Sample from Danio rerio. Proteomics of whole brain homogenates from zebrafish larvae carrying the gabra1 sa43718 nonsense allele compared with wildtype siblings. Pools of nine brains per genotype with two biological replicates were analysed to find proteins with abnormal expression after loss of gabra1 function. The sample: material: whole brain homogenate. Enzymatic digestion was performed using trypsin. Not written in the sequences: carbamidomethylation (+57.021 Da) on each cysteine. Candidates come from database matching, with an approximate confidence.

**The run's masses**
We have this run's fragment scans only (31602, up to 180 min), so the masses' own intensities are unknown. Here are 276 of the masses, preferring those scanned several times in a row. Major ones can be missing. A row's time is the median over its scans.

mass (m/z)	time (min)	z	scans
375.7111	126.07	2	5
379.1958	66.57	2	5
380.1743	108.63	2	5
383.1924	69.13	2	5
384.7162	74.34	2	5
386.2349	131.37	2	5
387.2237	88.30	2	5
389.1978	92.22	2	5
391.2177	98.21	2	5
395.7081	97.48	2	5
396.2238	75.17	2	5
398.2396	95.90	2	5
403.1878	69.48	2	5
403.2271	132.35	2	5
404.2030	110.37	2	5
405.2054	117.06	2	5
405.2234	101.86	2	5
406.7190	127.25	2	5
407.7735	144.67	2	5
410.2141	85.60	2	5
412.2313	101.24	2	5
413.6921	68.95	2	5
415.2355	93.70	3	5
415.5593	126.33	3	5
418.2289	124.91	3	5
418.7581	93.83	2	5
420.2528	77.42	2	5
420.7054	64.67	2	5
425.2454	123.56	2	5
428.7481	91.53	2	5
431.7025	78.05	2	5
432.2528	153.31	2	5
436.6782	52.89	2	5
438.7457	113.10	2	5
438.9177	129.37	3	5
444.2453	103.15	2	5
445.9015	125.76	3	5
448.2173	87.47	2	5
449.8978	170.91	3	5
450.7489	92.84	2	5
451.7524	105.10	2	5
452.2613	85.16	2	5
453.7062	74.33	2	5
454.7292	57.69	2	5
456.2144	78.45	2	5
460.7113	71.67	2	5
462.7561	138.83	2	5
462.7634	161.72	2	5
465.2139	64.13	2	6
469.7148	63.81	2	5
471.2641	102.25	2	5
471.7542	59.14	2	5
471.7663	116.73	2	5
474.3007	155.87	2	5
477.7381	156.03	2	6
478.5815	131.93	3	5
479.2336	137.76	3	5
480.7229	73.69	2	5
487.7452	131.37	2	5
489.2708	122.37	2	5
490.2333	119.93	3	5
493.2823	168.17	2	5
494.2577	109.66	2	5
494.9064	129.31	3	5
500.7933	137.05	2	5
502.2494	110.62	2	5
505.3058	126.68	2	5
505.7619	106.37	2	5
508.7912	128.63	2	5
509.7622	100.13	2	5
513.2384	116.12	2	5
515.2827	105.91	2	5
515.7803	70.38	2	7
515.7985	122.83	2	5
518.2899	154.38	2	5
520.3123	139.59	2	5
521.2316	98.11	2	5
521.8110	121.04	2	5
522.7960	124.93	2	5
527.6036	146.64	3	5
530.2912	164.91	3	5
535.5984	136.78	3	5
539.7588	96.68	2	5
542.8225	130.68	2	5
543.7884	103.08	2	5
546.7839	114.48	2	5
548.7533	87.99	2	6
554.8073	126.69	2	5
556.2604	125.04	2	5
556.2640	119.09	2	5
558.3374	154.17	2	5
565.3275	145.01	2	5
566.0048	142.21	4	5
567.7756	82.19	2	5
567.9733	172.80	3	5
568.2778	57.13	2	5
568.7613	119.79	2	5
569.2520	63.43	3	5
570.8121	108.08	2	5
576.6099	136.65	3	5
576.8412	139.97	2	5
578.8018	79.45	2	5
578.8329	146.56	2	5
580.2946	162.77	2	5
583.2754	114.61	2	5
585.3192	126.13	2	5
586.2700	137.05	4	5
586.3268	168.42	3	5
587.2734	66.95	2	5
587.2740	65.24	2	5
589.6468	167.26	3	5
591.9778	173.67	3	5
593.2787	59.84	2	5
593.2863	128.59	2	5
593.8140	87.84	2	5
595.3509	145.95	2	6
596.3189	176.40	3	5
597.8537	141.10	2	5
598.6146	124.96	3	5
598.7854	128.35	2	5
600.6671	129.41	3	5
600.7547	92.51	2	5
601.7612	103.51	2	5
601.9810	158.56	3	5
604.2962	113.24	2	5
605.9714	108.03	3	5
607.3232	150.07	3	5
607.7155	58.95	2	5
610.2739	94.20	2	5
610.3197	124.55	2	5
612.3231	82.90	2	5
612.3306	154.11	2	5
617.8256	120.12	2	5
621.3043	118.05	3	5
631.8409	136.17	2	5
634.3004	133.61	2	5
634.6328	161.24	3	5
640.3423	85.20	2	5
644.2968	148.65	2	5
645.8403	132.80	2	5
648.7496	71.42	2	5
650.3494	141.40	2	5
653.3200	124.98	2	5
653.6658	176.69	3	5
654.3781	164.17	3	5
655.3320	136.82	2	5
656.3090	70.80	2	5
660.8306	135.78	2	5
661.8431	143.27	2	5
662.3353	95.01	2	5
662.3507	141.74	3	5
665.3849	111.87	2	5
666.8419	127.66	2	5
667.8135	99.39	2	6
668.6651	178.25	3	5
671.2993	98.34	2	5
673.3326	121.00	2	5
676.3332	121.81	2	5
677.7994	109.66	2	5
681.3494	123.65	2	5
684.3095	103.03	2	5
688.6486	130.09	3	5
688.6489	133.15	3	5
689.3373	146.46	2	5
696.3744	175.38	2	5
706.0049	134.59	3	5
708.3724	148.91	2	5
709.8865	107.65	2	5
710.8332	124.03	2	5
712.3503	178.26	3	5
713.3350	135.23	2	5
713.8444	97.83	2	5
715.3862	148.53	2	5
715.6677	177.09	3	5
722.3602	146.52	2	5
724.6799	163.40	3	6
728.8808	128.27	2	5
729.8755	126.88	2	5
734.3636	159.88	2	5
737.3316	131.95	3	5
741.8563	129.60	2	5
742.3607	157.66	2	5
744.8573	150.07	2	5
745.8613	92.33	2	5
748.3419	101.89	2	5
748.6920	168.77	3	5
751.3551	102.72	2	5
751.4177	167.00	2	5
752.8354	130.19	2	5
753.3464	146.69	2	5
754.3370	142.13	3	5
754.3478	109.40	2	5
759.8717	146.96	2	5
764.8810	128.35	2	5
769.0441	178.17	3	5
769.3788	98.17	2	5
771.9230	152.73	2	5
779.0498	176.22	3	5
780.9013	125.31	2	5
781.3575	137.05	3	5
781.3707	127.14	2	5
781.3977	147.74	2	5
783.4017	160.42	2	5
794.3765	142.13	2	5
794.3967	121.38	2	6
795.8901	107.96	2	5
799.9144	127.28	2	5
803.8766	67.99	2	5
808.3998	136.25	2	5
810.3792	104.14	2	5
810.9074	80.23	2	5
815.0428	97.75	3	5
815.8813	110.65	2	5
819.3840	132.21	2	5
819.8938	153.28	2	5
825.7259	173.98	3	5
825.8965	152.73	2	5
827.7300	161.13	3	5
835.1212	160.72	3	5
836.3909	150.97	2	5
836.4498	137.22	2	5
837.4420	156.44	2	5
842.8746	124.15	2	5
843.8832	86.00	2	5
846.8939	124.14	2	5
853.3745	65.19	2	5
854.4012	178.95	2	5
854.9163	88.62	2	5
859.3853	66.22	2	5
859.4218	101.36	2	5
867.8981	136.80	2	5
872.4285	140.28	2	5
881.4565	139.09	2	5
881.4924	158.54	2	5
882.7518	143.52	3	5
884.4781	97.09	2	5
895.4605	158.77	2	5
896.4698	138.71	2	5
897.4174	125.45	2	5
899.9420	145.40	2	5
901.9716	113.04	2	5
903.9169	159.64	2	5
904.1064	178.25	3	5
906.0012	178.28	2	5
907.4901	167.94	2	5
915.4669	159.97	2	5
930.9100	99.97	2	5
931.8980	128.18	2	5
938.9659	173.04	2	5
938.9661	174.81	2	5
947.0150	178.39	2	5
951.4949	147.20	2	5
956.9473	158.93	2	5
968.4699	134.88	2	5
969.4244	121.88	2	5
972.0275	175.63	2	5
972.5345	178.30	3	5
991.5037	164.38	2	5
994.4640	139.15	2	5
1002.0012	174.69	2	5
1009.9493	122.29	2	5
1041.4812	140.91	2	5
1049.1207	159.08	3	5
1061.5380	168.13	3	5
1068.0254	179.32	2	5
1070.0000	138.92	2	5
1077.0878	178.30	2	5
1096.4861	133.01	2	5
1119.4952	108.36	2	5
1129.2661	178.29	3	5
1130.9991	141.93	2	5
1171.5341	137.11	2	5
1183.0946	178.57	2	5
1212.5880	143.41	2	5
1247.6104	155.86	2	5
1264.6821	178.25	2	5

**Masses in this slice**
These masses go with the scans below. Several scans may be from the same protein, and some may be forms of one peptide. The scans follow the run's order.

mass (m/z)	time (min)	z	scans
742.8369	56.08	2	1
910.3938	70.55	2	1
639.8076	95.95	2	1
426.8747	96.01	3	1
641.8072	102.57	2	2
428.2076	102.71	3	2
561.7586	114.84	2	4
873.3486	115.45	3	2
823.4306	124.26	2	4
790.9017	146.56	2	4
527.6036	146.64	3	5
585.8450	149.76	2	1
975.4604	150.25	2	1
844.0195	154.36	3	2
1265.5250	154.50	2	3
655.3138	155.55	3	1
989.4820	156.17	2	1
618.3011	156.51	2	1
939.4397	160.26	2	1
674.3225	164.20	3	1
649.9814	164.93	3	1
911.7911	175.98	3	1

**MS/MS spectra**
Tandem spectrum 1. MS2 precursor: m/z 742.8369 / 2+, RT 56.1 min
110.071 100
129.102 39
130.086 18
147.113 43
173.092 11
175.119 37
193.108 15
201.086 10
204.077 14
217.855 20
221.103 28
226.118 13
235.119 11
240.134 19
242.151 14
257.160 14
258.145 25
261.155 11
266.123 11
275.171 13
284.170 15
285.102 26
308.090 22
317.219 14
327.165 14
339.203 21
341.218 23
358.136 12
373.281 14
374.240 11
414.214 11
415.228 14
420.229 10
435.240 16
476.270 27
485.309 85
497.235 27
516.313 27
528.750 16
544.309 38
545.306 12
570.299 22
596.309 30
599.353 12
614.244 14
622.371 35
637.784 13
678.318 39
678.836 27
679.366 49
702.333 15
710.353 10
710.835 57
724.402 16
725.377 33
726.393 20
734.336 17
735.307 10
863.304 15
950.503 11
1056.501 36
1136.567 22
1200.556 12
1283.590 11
ID: HM[Oxidation]ADSM[Oxidation]GTPHLQK
Confidence: good, 90%
Competing matches: none close
From: a variant or close relative of Dynamin-2 (dnm1b, A0A8M2BCV1)
Annotation:
- H immonium, 110.071
- y1-H2O, 129.102
- y1-NH3, 130.086
- y1, 147.113
- b2-CH4SO, 221.103
- y2-H2O, 257.160
- y2-NH3, 258.145
- y2, 275.171
- b2, 285.102
- y5, 622.371
- p-CH4SO(2+), 710.835
- b8, 863.304
- y9-CH4SO, 950.503
- y11-CH4SO, 1136.567
- y11, 1200.556

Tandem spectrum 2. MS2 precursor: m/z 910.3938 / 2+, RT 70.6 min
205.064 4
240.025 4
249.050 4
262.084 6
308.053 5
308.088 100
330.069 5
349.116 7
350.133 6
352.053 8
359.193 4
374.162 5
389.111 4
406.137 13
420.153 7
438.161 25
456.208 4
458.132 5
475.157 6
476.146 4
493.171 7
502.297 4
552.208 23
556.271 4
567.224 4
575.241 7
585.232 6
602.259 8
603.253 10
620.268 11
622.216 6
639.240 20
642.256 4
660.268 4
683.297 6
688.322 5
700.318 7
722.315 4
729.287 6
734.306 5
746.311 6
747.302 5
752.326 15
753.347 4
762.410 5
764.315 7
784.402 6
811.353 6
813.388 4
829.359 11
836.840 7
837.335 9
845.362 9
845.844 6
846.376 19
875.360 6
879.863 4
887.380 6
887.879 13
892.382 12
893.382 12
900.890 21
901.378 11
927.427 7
ID: AETEGNGSVVESGPDEDK
Confidence: tentative, 60%
Competing matches: none close
From: Ras-responsive element-binding protein 1 (rreb1a, F1R609), if the peptide is right
Annotation:
- y3-NH3, 374.162
- y5, 603.253
- y7, 747.302
- b9, 845.362
- p-H2O(2+), 901.378

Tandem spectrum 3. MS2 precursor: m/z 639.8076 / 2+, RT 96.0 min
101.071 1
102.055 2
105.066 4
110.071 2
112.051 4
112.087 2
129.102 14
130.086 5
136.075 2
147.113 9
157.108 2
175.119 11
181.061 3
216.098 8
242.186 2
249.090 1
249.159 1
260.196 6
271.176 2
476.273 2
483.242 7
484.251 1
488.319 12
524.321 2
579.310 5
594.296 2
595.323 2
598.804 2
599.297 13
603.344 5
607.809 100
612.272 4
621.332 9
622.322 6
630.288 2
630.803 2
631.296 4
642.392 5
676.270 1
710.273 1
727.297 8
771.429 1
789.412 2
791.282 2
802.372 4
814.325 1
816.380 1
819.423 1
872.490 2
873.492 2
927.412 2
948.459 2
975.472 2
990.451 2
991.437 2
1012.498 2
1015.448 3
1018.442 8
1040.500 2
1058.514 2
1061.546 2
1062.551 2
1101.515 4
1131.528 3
ID: RM[Oxidation]GEADDSLLR
Confidence: good, 90%
Competing matches: none close
From: Small ribosomal subunit protein eS21 (rps21, Q7ZUG5)
Annotation:
- E immonium, 102.055
- R-NH3 immonium, 112.087
- y1-H2O, 157.108
- y1, 175.119
- y2-NH3, 271.176
- y4, 488.319
- y5, 603.344
- p-CH4SO(2+), 607.809
- b6-CH4SO, 612.272
- p-H2O(2+), 630.803
- p-NH3(2+), 631.296
- b6, 676.270
- b7-CH4SO, 727.297
- y7, 789.412
- b9-CH4SO, 927.412
- y9, 975.472
- b10-CH4SO, 1040.500
- y10-CH4SO, 1058.514
Another precursor seems to contribute: SDQSRLDSELK [z=2] - y1 147.113, y2 260.196, y4 476.273, b7 802.372, b9 1018.442, b10 1131.528

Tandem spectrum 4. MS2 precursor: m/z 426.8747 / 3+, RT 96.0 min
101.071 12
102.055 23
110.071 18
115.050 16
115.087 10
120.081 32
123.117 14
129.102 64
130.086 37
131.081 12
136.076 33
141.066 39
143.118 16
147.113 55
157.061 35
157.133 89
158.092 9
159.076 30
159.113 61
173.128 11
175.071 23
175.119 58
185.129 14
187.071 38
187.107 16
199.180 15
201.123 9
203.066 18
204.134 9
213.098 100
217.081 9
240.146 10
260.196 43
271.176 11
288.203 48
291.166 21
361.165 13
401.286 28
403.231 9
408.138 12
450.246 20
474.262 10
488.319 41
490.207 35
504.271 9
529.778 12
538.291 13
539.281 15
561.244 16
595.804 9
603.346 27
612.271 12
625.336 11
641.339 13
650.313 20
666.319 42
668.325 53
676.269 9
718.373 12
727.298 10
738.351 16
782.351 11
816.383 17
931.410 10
The same neutral mass as scan 3, at another charge and at about the same time. The peaks in common include that scan's b6, y1, y4 and y5.
ID: RM[Oxidation]GEADDSLLR
Confidence: firm, 99%
Competing matches: none close
From: Small ribosomal subunit protein eS21 (rps21, Q7ZUG5)
Annotation:
- E immonium, 102.055
- y1-NH3, 158.092
- y1, 175.119
- b2-CH4SO, 240.146
- y2-NH3, 271.176
- y2, 288.203
- b3, 361.165
- y3, 401.286
- y4, 488.319
- b4, 490.207
- b5, 561.244
- y5, 603.346
- b6-CH4SO, 612.271
- b6, 676.269
- y6, 718.373
- b7-CH4SO, 727.298

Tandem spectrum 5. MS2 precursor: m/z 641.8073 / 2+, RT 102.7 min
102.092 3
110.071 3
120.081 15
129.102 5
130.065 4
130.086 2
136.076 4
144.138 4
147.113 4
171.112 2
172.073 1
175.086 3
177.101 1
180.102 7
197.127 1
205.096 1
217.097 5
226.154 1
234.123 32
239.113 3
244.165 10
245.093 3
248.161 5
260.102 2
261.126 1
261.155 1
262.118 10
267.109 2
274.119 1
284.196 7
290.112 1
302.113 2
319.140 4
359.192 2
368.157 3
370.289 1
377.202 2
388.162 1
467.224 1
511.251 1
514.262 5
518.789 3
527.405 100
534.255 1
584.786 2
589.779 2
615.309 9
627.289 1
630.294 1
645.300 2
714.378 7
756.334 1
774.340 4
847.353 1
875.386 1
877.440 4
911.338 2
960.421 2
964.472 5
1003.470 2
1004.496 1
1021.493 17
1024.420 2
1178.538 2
ID: NFGSYVTHETK
Confidence: firm, 99%
Competing matches: none close
From: Dynein light chain (dynll1, Q6PBH4)
Annotation:
- H immonium, 110.071
- F immonium, 120.081
- y1-H2O, 129.102
- y1-NH3, 130.086
- Y immonium, 136.076
- y1, 147.113
- internal-FG-CO, 177.101
- internal-FG, 205.096
- a2, 234.123
- internal-TH, 239.113
- b2-NH3, 245.093
- y2, 248.161
- b2, 262.118
- internal-HE, 267.109
- b3-NH3, 302.113
- b3, 319.140
- y3-H2O, 359.192
- internal-THE, 368.157
- y3, 377.202
- b4-H2O, 388.162
- internal-VTHE, 467.224
- y9(2+), 511.251
- y4, 514.262
- y10(2+), 584.786
- y5, 615.309
- y6, 714.378
- y7, 877.440
- y8, 964.472
- y9, 1021.493

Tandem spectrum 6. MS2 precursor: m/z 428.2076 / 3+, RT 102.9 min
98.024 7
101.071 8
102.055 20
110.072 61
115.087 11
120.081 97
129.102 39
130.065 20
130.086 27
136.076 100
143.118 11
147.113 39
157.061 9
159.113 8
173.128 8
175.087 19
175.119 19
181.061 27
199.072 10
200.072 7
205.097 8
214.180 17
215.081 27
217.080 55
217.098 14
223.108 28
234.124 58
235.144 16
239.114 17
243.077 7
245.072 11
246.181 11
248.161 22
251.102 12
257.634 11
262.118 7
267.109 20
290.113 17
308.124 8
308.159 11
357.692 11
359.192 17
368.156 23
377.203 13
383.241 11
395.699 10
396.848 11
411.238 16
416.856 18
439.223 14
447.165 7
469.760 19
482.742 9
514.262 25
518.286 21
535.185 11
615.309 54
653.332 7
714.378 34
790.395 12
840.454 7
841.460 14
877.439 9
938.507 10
The same neutral mass as scan 5, in a different charge state and at about the same time. Shared peaks include that scan's b2, y1, y2, y3, y4, y5, y6 and y7.
ID: NFGSYVTHETK
Confidence: firm, 99%
Competing matches: none close
From: Dynein light chain (dynll1, Q6PBH4)
Annotation:
- E immonium, 102.055
- H immonium, 110.072
- F immonium, 120.081
- y1-H2O, 129.102
- y1-NH3, 130.086
- Y immonium, 136.076
- y1, 147.113
- internal-FG, 205.097
- internal-SY-CO, 223.108
- a2, 234.124
- internal-TH, 239.114
- y2, 248.161
- internal-SY, 251.102
- y4(2+), 257.634
- b2, 262.118
- internal-HE, 267.109
- internal-GSY-H2O, 290.113
- internal-GSY, 308.124
- y5(2+), 308.159
- y6(2+), 357.692
- y3-H2O, 359.192
- internal-THE, 368.156
- y3, 377.203
- y7(2+), 439.223
- y8(2+), 482.742
- y4, 514.262
- y5, 615.309
- y6, 714.378
- y7, 877.439

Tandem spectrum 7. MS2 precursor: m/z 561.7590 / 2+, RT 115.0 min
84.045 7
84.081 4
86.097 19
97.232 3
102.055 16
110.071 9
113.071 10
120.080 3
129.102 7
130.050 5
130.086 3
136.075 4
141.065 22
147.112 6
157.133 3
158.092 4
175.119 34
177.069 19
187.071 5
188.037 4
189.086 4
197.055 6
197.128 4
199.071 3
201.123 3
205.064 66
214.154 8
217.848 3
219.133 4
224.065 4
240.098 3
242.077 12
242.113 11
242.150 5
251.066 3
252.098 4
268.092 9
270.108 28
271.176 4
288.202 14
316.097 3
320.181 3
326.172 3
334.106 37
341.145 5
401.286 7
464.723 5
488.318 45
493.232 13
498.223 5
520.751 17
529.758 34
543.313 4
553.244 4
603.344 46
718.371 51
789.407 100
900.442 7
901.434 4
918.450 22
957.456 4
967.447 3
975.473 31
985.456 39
Compared with scan 3, the neutral mass is about 156.10 Da lighter. Shared peaks include scan 3's y1, y4, y5, y7 and y9.
ID: M[Oxidation]GEADDSLLR
Confidence: firm, 99%
Competing matches: none close
From: Small ribosomal subunit protein eS21 (rps21, Q7ZUG5)
Annotation:
- E-H2O immonium, 84.045
- L/I immonium, 86.097
- E immonium, 102.055
- b2-CH4SO, 141.065
- y1-NH3, 158.092
- y1, 175.119
- a2, 177.069
- internal-GE, 187.071
- internal-SL, 201.123
- b2, 205.064
- b3-CH4SO, 270.108
- y2-NH3, 271.176
- y2, 288.202
- b3-H2O, 316.097
- b3, 334.106
- b4-CH4SO, 341.145
- y3, 401.286
- y4, 488.318
- p-CH4SO(2+), 529.758
- p-NH3(2+), 553.244
- y5, 603.344
- y6, 718.371
- y7, 789.407
- y8-H2O, 900.442
- y8, 918.450
- y9-H2O, 957.456
- y9, 975.473

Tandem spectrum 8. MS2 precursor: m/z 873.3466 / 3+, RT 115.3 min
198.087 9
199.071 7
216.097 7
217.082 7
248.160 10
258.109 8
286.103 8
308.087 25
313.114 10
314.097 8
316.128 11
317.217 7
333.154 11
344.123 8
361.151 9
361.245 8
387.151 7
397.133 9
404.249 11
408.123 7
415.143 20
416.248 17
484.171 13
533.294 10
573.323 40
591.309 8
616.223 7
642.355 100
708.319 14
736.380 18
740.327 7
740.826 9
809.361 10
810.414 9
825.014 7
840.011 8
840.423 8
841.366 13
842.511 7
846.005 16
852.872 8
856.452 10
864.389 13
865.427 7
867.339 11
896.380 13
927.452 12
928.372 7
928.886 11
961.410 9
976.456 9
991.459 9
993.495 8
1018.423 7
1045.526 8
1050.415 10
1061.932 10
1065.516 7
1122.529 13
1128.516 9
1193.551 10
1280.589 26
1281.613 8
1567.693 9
ID: QSDTSDESSSDGFM[Oxidation]HSM[Oxidation]DPQLER
Confidence: good, 90%
Competing matches: none close
From: Dynamin-2 (dnm1b, A0A8M2BCV1)
Annotation:
- b2-H2O, 198.087
- b2-NH3, 199.071
- b2, 216.097
- b3-H2O, 313.114
- b3-NH3, 314.097
- b4-NH3, 415.143
- b6-H2O, 616.223
- y5, 642.355
- y12-CH4SO(2+), 708.319
- y12(2+), 740.327
- y12(2+) M+1, 740.826
- y7-CH4SO, 840.423
- y14(2+), 841.366
- p-H2O(3+), 867.339
- y16-CH4SO(2+), 896.380
- y8-CH4SO, 927.452
- y16(2+), 928.372
- y8, 991.459
- y18-CH4SO(2+), 1018.423
- y18(2+), 1050.415
- y9, 1128.516

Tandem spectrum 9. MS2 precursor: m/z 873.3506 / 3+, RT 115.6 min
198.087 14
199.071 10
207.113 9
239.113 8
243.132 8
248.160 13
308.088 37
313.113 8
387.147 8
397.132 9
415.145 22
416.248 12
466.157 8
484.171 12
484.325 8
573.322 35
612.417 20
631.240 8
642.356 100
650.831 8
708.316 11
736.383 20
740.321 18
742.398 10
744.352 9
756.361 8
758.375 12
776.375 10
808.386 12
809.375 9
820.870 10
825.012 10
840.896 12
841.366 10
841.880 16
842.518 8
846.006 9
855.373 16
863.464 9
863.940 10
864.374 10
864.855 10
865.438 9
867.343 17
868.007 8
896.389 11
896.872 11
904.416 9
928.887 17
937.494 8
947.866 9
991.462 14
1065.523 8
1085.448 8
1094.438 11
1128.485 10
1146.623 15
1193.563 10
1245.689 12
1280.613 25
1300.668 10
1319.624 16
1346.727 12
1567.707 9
Same precursor as scan 8 and at about the same time. Shared peaks include scan 8's y5, y8 and y12(2+).
ID: QSDTSDESSSDGFM[Oxidation]HSM[Oxidation]DPQLER
Confidence: tentative, 60%
Competing matches: none close
From: Dynamin-2 (dnm1b, A0A8M2BCV1), if the peptide is right
Annotation:
- b2-H2O, 198.087
- b2-NH3, 199.071
- b3-H2O, 313.113
- b4-NH3, 415.145
- y5, 642.356
- y12(2+), 740.321
- p-H2O(3+), 867.343
- y7, 904.416
- y8, 991.462

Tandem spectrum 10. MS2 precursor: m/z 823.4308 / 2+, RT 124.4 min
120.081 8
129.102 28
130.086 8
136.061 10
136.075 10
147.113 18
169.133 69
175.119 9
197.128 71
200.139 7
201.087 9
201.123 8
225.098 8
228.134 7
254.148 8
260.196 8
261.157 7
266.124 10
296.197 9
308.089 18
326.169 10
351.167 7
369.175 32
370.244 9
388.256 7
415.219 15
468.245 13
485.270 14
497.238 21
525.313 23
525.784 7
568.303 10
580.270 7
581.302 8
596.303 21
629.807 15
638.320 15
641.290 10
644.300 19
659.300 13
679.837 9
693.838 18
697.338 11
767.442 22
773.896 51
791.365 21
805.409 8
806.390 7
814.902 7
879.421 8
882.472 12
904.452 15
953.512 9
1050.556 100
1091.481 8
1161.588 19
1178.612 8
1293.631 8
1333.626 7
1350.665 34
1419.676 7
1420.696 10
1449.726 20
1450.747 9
ID: VPVGDQPADIEHQIK
Confidence: firm, 99%
Competing matches: none close
From: a variant or close relative of Dynamin-2 (dnm1b, A0A8M2BCV1)
Annotation:
- y1-H2O, 129.102
- y1-NH3, 130.086
- y1, 147.113
- a2, 169.133
- b2, 197.128
- internal-PVG, 254.148
- y2, 260.196
- internal-HQ, 266.124
- b3, 296.197
- internal-PVGD, 369.175
- y3-H2O, 370.244
- y3, 388.256
- b5, 468.245
- internal-PVGDQ, 497.238
- y4, 525.313
- y9(2+), 525.784
- y10-NH3(2+), 581.302
- b6, 596.303
- b12(2+), 629.807
- y11-H2O(2+), 638.320
- b13(2+), 693.838
- y6, 767.442
- y14(2+), 773.896
- b9, 879.421
- y7, 882.472
- y8, 953.512
- y9, 1050.556
- y10-NH3, 1161.588
- y10, 1178.612
- y11, 1293.631
- y12-NH3, 1333.626
- y12, 1350.665
- y13, 1449.726

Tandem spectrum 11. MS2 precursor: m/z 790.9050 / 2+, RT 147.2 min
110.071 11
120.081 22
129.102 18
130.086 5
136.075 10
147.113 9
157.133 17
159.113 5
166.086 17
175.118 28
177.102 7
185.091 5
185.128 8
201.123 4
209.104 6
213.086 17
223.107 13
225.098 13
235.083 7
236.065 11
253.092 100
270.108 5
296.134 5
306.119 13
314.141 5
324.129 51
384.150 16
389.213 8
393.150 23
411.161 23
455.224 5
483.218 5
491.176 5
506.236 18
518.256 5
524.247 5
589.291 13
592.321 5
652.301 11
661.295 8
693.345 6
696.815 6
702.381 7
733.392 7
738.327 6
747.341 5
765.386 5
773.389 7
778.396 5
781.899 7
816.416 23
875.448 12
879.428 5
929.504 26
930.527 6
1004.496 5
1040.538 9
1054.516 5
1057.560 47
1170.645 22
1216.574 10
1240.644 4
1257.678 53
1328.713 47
ID: DHASIQINIAEVDR
Confidence: firm, 99%
Competing matches: none close
From: Small ribosomal subunit protein eS21 (rps21, Q7ZUG5)
Annotation:
- H immonium, 110.071
- internal-IA-CO, 157.133
- y1, 175.118
- internal-IA, 185.128
- internal-SI, 201.123
- internal-HA, 209.104
- a2, 225.098
- b2-H2O, 235.083
- b2, 253.092
- a3, 296.134
- b3-H2O, 306.119
- b3, 324.129
- y3, 389.213
- b4-H2O, 393.150
- b4, 411.161
- b5-H2O, 506.236
- y4, 518.256
- b5, 524.247
- y5, 589.291
- b6, 652.301
- y6, 702.381
- y13(2+), 733.392
- b7, 765.386
- p-H2O(2+), 781.899
- y7, 816.416
- b8, 879.428
- y8, 929.504
- y9-NH3, 1040.538
- y9, 1057.560
- y10, 1170.645
- y11-NH3, 1240.644
- y11, 1257.678
- y12, 1328.713

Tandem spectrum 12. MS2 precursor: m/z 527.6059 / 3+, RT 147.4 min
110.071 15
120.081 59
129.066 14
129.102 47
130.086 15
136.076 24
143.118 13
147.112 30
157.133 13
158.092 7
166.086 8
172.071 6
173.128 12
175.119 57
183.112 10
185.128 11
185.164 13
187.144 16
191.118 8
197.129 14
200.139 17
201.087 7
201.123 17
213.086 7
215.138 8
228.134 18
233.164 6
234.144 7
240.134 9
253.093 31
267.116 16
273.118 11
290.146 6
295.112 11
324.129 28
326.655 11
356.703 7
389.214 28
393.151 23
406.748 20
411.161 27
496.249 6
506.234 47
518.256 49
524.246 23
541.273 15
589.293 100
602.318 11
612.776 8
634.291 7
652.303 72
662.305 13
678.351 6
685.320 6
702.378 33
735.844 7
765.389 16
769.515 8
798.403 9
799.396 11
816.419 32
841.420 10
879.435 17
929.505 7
The same neutral mass as scan 11, at another charge and at about the same time. Shared peaks include scan 11's b8, y1, y3, y4, y5, y6, y7 and y8.
ID: DHASIQINIAEVDR
Confidence: firm, 99%
Competing matches: none close
From: Small ribosomal subunit protein eS21 (rps21, Q7ZUG5)
Annotation:
- H immonium, 110.071
- internal-IA-CO, 157.133
- y1-NH3, 158.092
- internal-SI-CO, 173.128
- y1, 175.119
- internal-SI-H2O, 183.112
- internal-IA, 185.128
- internal-IN-CO, 200.139
- internal-AE, 201.087
- internal-SI, 201.123
- internal-IN, 228.134
- b2, 253.093
- y2-NH3, 273.118
- y2, 290.146
- b3, 324.129
- b6(2+), 326.655
- y3, 389.214
- b4-H2O, 393.151
- b4, 411.161
- a5, 496.249
- b5-H2O, 506.234
- y4, 518.256
- b5, 524.246
- y5, 589.293
- b6-H2O, 634.291
- b6, 652.303
- y6, 702.378
- b7, 765.389
- y7-H2O, 798.403
- y7-NH3, 799.396
- y7, 816.419
- b8, 879.435
- y8, 929.505

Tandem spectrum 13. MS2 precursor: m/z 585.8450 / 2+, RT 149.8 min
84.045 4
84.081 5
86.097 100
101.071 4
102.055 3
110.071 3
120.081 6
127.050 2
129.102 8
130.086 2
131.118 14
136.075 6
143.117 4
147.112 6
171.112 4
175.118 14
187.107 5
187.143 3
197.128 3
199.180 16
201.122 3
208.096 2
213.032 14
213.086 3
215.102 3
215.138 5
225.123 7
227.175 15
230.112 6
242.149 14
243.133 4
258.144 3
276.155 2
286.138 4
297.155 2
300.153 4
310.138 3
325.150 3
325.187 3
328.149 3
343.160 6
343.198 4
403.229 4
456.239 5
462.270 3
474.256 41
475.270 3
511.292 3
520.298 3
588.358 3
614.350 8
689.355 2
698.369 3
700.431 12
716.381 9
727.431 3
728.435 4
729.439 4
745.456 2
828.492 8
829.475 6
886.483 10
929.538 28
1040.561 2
ID: LQTQLLALDR
Confidence: firm, 99%
Competing matches: none close
From: a variant or close relative of Dynamin-2 (dnm1b, A0A8M2BCV1)
Annotation:
- Q-NH3 immonium, 84.045
- L/I immonium, 86.097
- Q immonium, 101.071
- y1, 175.118
- internal-LL-CO, 199.180
- b2-NH3, 225.123
- internal-LL, 227.175
- internal-QT, 230.112
- b2, 242.149
- internal-ALD, 300.153
- b3-H2O, 325.187
- b3, 343.198
- y3, 403.229
- y9-H2O(2+), 520.298
- y6, 700.431
- y7, 828.492
- y8, 929.538
- y9-NH3, 1040.561
Another precursor seems to contribute: GDLGIEIPTEK [z=2] - y1 147.112, y2 276.155, b3 286.138, b4 343.160, y4 474.256, b7 698.369, y6 716.381, y8 886.483

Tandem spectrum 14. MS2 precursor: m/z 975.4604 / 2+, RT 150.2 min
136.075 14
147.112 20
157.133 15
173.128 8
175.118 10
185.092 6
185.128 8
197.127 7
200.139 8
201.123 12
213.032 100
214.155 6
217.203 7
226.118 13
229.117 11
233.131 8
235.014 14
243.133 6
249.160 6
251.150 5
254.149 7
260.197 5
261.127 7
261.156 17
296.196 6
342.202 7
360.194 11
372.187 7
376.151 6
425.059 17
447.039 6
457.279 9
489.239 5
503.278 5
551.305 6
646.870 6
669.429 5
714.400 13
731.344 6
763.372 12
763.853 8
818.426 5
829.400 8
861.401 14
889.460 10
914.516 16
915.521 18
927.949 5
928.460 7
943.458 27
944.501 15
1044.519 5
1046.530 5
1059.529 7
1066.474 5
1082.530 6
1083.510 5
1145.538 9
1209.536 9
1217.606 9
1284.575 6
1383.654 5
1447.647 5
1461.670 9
ID: LDLM[Oxidation]DEGTDARDVLENK
Confidence: firm, 99%
Competing matches: none close
From: a variant or close relative of Dynamin-2 (dnm1b, A0A8M2BCV1)
Annotation:
- y1, 147.112
- a2, 201.123
- b2, 229.117
- y2, 261.156
- b3, 342.202
- y3-H2O, 372.187
- internal-DLM[Oxidation], 376.151
- b4, 489.239
- y4, 503.278
- y13(2+), 731.344
- y15-CH4SO(2+), 829.400
- y15(2+), 861.401
- p-CH4SO(2+), 943.458
- y8, 944.501
- y9, 1059.529
- y11, 1217.606
- b13, 1447.647
- y13, 1461.670

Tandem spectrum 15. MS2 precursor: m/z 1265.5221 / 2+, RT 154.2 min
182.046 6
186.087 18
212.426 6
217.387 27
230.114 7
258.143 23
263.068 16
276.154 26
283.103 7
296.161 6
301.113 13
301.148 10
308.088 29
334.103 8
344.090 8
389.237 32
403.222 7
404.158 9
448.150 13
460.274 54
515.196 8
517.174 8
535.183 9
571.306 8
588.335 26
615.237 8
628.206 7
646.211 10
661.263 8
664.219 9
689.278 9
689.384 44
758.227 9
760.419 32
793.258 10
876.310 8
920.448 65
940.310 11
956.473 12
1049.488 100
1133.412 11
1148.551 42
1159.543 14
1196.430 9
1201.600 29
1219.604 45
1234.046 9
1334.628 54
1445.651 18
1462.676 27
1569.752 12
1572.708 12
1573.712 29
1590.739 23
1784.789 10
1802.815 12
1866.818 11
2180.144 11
ID: NADM[Oxidation]SEEM[Oxidation]QQDAVECATQALEK
Confidence: firm, 99%
Competing matches: none close
From: Dynein light chain (dynll1, Q6PBH4)
Annotation:
- b2, 186.087
- internal-TQ, 230.114
- y2-H2O, 258.143
- internal-DM[Oxidation], 263.068
- y2, 276.154
- b3-H2O, 283.103
- b3, 301.113
- internal-ATQ, 301.148
- y3, 389.237
- internal-M[Oxidation]QQ, 404.158
- b4, 448.150
- y4, 460.274
- b5-H2O, 517.174
- b5, 535.183
- y5-NH3, 571.306
- y5, 588.335
- b6-H2O, 646.211
- b6, 664.219
- y6, 689.384
- y7, 760.419
- b7, 793.258
- y8, 920.448
- b8, 940.310
- y9, 1049.488
- y10, 1148.551
- b10, 1196.430
- y11-H2O, 1201.600
- y11, 1219.604
- y12, 1334.628
- y13-NH3, 1445.651
- y13, 1462.676
- y14-H2O, 1572.708
- y14-NH3, 1573.712
- y14, 1590.739
- y16-CH4SO, 1802.815
- y16, 1866.818

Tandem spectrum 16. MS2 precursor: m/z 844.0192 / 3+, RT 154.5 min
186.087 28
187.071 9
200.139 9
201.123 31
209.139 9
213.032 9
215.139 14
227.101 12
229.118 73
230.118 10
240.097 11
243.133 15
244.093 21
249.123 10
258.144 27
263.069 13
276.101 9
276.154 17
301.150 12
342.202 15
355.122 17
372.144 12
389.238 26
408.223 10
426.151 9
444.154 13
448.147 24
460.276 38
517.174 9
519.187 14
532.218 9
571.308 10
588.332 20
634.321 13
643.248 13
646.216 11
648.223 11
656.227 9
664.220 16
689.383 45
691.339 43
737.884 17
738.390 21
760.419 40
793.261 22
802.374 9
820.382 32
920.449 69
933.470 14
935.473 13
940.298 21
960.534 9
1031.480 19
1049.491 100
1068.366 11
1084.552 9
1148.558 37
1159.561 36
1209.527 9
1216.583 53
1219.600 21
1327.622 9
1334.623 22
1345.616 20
The same neutral mass as scan 15, in a different charge state and at about the same time. The peaks in common include scan 15's y5, y6, y7, y8, y9, y10, y11 and y12.
ID: NADM[Oxidation]SEEM[Oxidation]QQDAVECATQALEK
Confidence: firm, 99%
Competing matches: none close
From: Dynein light chain (dynll1, Q6PBH4)
Annotation:
- b2, 186.087
- internal-AD, 187.071
- internal-VE-CO, 201.123
- internal-LE-CO, 215.139
- internal-VE, 229.118
- internal-LE, 243.133
- internal-QD, 244.093
- y2-H2O, 258.144
- internal-DM[Oxidation], 263.069
- internal-M[Oxidation]Q, 276.101
- y2, 276.154
- internal-ATQ, 301.150
- y3, 389.238
- b4, 448.147
- y4, 460.276
- b5-H2O, 517.174
- internal-M[Oxidation]QQD, 519.187
- y5-NH3, 571.308
- y5, 588.332
- b6-H2O, 646.216
- b6, 664.220
- y6, 689.383
- y7, 760.419
- b7, 793.261
- y8, 920.449
- b8, 940.298
- y9-H2O, 1031.480
- y9, 1049.491
- b9, 1068.366
- y10, 1148.558
- y11, 1219.600
- y12, 1334.623

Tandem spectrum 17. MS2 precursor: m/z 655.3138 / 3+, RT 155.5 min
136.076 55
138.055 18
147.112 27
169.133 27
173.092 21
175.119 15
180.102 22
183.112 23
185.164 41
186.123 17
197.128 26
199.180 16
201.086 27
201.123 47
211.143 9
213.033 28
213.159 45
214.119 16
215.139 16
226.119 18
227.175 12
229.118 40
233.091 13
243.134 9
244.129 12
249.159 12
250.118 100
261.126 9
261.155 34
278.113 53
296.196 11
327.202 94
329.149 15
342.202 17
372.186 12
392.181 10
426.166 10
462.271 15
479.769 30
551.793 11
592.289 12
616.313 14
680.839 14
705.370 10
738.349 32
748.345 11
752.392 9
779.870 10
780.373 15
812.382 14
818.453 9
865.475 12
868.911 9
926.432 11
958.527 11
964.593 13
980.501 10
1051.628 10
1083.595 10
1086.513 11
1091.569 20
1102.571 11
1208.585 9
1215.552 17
ID: LDLM[Oxidation]DEGTDARDILENK
Confidence: firm, 99%
Competing matches: none close
From: a variant or close relative of Dynamin-2 (dnm1b, A0A8M2BCV1)
Annotation:
- y1, 147.112
- a2, 201.123
- b2, 229.118
- y2-NH3, 244.129
- y2, 261.155
- b3, 342.202
- y3-H2O, 372.186
- y8(2+), 479.769
- y11(2+), 616.313
- y12(2+), 680.839
- y13(2+), 738.349
- y8, 958.527

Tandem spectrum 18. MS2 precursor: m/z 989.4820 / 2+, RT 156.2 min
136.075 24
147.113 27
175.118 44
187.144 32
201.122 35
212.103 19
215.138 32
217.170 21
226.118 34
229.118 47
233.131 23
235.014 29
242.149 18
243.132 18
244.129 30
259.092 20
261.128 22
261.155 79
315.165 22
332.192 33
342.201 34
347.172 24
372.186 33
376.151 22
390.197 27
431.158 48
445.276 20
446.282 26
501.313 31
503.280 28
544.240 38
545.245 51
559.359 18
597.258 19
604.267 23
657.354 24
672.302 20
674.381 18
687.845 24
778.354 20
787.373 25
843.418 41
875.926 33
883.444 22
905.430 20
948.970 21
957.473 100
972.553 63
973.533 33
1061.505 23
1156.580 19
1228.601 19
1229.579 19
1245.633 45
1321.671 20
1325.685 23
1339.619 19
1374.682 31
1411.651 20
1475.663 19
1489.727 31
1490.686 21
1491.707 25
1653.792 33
ID: LDLM[Oxidation]DEGTDAREILENK
Confidence: good, 90%
Competing matches: none close
From: Dynamin-2 (dnm1b, A0A8M2BCV1)
Annotation:
- y1, 147.113
- a2, 201.122
- b2, 229.118
- y2-NH3, 244.129
- y2, 261.155
- b3, 342.201
- y3-H2O, 372.186
- internal-DLM[Oxidation], 376.151
- y3, 390.197
- y4, 503.280
- b5, 604.267
- y12(2+), 687.845
- p-CH4SO(2+), 957.473
- y8, 972.553
- y11, 1245.633
- y12, 1374.682
- b13, 1475.663
- b15-CH4SO, 1653.792

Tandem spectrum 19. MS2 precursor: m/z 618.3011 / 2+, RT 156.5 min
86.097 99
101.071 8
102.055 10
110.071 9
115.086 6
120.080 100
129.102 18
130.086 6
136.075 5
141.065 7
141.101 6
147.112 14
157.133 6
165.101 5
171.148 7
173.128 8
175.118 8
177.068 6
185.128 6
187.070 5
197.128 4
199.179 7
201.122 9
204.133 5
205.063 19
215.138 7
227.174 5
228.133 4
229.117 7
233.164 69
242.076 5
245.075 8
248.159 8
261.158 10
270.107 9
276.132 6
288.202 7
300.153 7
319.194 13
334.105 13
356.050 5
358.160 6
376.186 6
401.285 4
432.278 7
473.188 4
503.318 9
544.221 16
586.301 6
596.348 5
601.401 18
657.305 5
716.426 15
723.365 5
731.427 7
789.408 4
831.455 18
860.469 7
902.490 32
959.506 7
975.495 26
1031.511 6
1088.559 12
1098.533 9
Relative to scan 7, this peptide measures about 113.08 Da heavier. The peaks in common include scan 7's b2 and b3. Moved by the same mass: that scan's y1 to 288.202 (y2 here), y2 to 401.285 (y3 here), y4 to 601.401 (y5 here), y5 to 716.426 (y6 here), y6 to 831.455 (y7 here).
ID: M[Oxidation]GEADDSLLRL
Confidence: firm, 99%
Competing matches: none close
From: Small ribosomal subunit protein eS21 (rps21, Q7ZUG5)
Annotation:
- L/I immonium, 86.097
- E immonium, 102.055
- b2-CH4SO, 141.065
- a2, 177.068
- b2, 205.063
- b3-CH4SO, 270.107
- y2, 288.202
- b3, 334.105
- y3, 401.285
- p-CH4SO(2+), 586.301
- y5, 601.401
- y6, 716.426
- y7, 831.455
- y8, 902.490
- y10, 1088.559

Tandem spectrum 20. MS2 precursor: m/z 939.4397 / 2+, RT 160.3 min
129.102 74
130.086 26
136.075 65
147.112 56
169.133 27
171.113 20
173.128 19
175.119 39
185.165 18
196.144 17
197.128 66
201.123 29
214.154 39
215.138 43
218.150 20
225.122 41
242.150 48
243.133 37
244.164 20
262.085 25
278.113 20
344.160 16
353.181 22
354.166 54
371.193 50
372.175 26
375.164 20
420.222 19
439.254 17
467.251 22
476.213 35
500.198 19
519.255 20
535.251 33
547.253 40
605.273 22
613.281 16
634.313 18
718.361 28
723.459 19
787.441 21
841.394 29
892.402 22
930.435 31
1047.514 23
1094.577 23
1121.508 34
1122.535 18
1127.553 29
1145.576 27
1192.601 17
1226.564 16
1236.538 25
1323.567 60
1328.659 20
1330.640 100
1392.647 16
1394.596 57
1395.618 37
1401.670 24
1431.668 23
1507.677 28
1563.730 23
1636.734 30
ID: QLELASDTQEEVDSWK
Confidence: firm, 99%
Competing matches: none close
From: Dynamin-2 (dnm1b, A0A8M2BCV1)
Annotation:
- y1-H2O, 129.102
- y1-NH3, 130.086
- y1, 147.112
- a2, 214.154
- b2-NH3, 225.122
- b2, 242.150
- b3-H2O, 353.181
- b3-NH3, 354.166
- b3, 371.193
- y3, 420.222
- b4-NH3, 467.251
- y4, 535.251
- y5, 634.313
- b8-NH3, 841.394
- y7, 892.402
- p-H2O(2+), 930.435
- y9, 1121.508
- b11-H2O, 1226.564
- y10, 1236.538
- y11, 1323.567
- y12, 1394.596
- y13, 1507.677
- y14, 1636.734

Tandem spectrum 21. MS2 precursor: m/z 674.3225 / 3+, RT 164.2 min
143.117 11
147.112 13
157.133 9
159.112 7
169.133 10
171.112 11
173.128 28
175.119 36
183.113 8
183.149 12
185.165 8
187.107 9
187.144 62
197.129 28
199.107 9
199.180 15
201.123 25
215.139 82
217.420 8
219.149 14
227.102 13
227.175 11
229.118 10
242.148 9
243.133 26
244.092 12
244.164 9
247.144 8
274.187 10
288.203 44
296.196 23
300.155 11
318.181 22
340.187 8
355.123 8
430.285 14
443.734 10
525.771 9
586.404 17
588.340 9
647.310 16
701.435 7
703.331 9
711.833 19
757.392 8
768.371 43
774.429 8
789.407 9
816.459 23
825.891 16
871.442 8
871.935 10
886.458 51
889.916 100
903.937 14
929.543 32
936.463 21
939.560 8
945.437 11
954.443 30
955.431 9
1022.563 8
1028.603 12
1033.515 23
ID: LEGADLENEFESAADRVR
Confidence: firm, 99%
Competing matches: none close
From: Acyl-CoA-binding domain-containing protein 6 (acbd6, Q4V8X4)
Annotation:
- y1, 175.119
- a2, 215.139
- b2, 243.133
- internal-GAD, 244.092
- y2, 274.187
- b3, 300.155
- y3, 430.285
- y9(2+), 525.771
- y11(2+), 647.310
- y12(2+), 711.833
- y7-NH3, 757.392
- y13(2+), 768.371
- y7, 774.429
- y14(2+), 825.891
- y16(2+), 889.916
- y17-H2O(2+), 945.437
- y17(2+), 954.443
- y9-NH3, 1033.515

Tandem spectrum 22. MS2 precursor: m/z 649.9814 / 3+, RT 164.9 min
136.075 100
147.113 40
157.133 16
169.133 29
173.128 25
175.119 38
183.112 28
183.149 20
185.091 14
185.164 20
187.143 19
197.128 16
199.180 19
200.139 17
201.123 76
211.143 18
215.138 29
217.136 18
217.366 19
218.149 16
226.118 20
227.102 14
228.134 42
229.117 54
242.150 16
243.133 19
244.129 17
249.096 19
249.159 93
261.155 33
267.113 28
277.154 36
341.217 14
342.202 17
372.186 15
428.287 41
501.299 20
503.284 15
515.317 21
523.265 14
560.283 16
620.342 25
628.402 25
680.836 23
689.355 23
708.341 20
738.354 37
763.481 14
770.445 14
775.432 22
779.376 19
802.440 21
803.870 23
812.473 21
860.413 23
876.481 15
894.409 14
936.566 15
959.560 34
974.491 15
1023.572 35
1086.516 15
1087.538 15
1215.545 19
Relative to scan 17, the neutral mass is about 16.00 Da lighter. Shared peaks include scan 17's b2, b3, y1, y2, y12(2+) and y13(2+).
ID: LDLMDEGTDARDILENK
Confidence: good, 90%
Competing matches: none close
From: a variant or close relative of Dynamin-2 (dnm1b, A0A8M2BCV1)
Annotation:
- y1, 147.113
- a2, 201.123
- b2, 229.117
- y2-NH3, 244.129
- y2, 261.155
- b3, 342.202
- y3-H2O, 372.186
- y4, 503.284
- y12(2+), 680.836
- y13(2+), 738.354
- y14(2+), 803.870
- y15(2+), 860.413

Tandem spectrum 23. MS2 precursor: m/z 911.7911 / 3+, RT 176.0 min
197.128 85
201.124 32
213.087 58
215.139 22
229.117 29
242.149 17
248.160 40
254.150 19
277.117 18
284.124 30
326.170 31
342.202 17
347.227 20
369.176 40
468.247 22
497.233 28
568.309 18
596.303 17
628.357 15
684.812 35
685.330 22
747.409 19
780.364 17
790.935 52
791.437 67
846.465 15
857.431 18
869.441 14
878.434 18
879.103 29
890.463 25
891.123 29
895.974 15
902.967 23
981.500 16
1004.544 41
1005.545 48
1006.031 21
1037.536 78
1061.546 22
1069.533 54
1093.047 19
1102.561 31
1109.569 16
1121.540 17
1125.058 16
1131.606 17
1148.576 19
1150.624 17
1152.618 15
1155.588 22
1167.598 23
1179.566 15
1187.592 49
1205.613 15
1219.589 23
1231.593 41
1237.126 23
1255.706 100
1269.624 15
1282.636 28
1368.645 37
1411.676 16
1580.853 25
ID: VPVGDQPADIEAQIRDM[Oxidation]LM[Oxidation]QFVTK
Confidence: good, 90%
Competing matches: none close
From: Dynamin-2 (dnm1b, A0A8M2BCV1)
Annotation:
- b2, 197.128
- y2, 248.160
- y3, 347.227
- b5, 468.247
- a6, 568.309
- b6, 596.303
- p-CH4SO(3+), 890.463
- y18-CH4SO(2+), 1037.536
- y18(2+), 1069.533
- b11, 1121.540
- y19-NH3(2+), 1125.058
- y21-CH4SO(2+), 1187.592
- y21(2+), 1219.589
- y10-H2O, 1282.636

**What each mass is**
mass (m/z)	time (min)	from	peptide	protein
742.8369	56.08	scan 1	HM[Oxidation]ADSM[Oxidation]GTPHLQK	a variant or close relative of dnm1b
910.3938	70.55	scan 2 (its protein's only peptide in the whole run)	AETEGNGSVVESGPDEDK (uncertain)	rreb1a, if the peptide is right (rests on one peptide)
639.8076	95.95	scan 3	RM[Oxidation]GEADDSLLR	rps21
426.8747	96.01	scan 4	RM[Oxidation]GEADDSLLR	rps21
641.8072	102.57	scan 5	NFGSYVTHETK	dynll1
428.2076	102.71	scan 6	NFGSYVTHETK	dynll1
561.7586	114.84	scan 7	M[Oxidation]GEADDSLLR	rps21
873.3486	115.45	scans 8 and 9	QSDTSDESSSDGFM[Oxidation]HSM[Oxidation]DPQLER	dnm1b
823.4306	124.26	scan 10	VPVGDQPADIEHQIK	a variant or close relative of dnm1b
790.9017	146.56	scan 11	DHASIQINIAEVDR	rps21
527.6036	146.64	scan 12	DHASIQINIAEVDR	rps21
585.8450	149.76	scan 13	LQTQLLALDR	a variant or close relative of dnm1b
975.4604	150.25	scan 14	LDLM[Oxidation]DEGTDARDVLENK	a variant or close relative of dnm1b
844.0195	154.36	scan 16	NADM[Oxidation]SEEM[Oxidation]QQDAVECATQALEK	dynll1
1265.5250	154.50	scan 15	NADM[Oxidation]SEEM[Oxidation]QQDAVECATQALEK	dynll1
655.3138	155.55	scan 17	LDLM[Oxidation]DEGTDARDILENK	a variant or close relative of dnm1b
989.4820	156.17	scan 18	LDLM[Oxidation]DEGTDAREILENK	dnm1b
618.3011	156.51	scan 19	M[Oxidation]GEADDSLLRL	rps21
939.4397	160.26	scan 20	QLELASDTQEEVDSWK	dnm1b
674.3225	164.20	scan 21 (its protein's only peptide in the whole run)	LEGADLENEFESAADRVR	acbd6 (rests on one peptide)
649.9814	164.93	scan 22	LDLMDEGTDARDILENK	a variant or close relative of dnm1b
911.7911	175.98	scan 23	VPVGDQPADIEAQIRDM[Oxidation]LM[Oxidation]QFVTK	dnm1b

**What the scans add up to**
- Scans 1, 8, 10, 13, 14, 17, 18, 20, 22 and 23: 9 peptides of Dynamin-2 (dnm1b, A0A8M2BCV1) or of its close relatives. Scan 9 may belong here too.
- Scans 3, 4, 7, 11, 12 and 19: 4 peptides of Small ribosomal subunit protein eS21 (rps21, Q7ZUG5). These scans cover residues 28-41 and 61-72 of its 81 residues.
- Scans 5, 6, 15 and 16: 2 peptides of Dynein light chain (dynll1, Q6PBH4). These scans cover residues 10-31 and 61-71 of its 89 residues.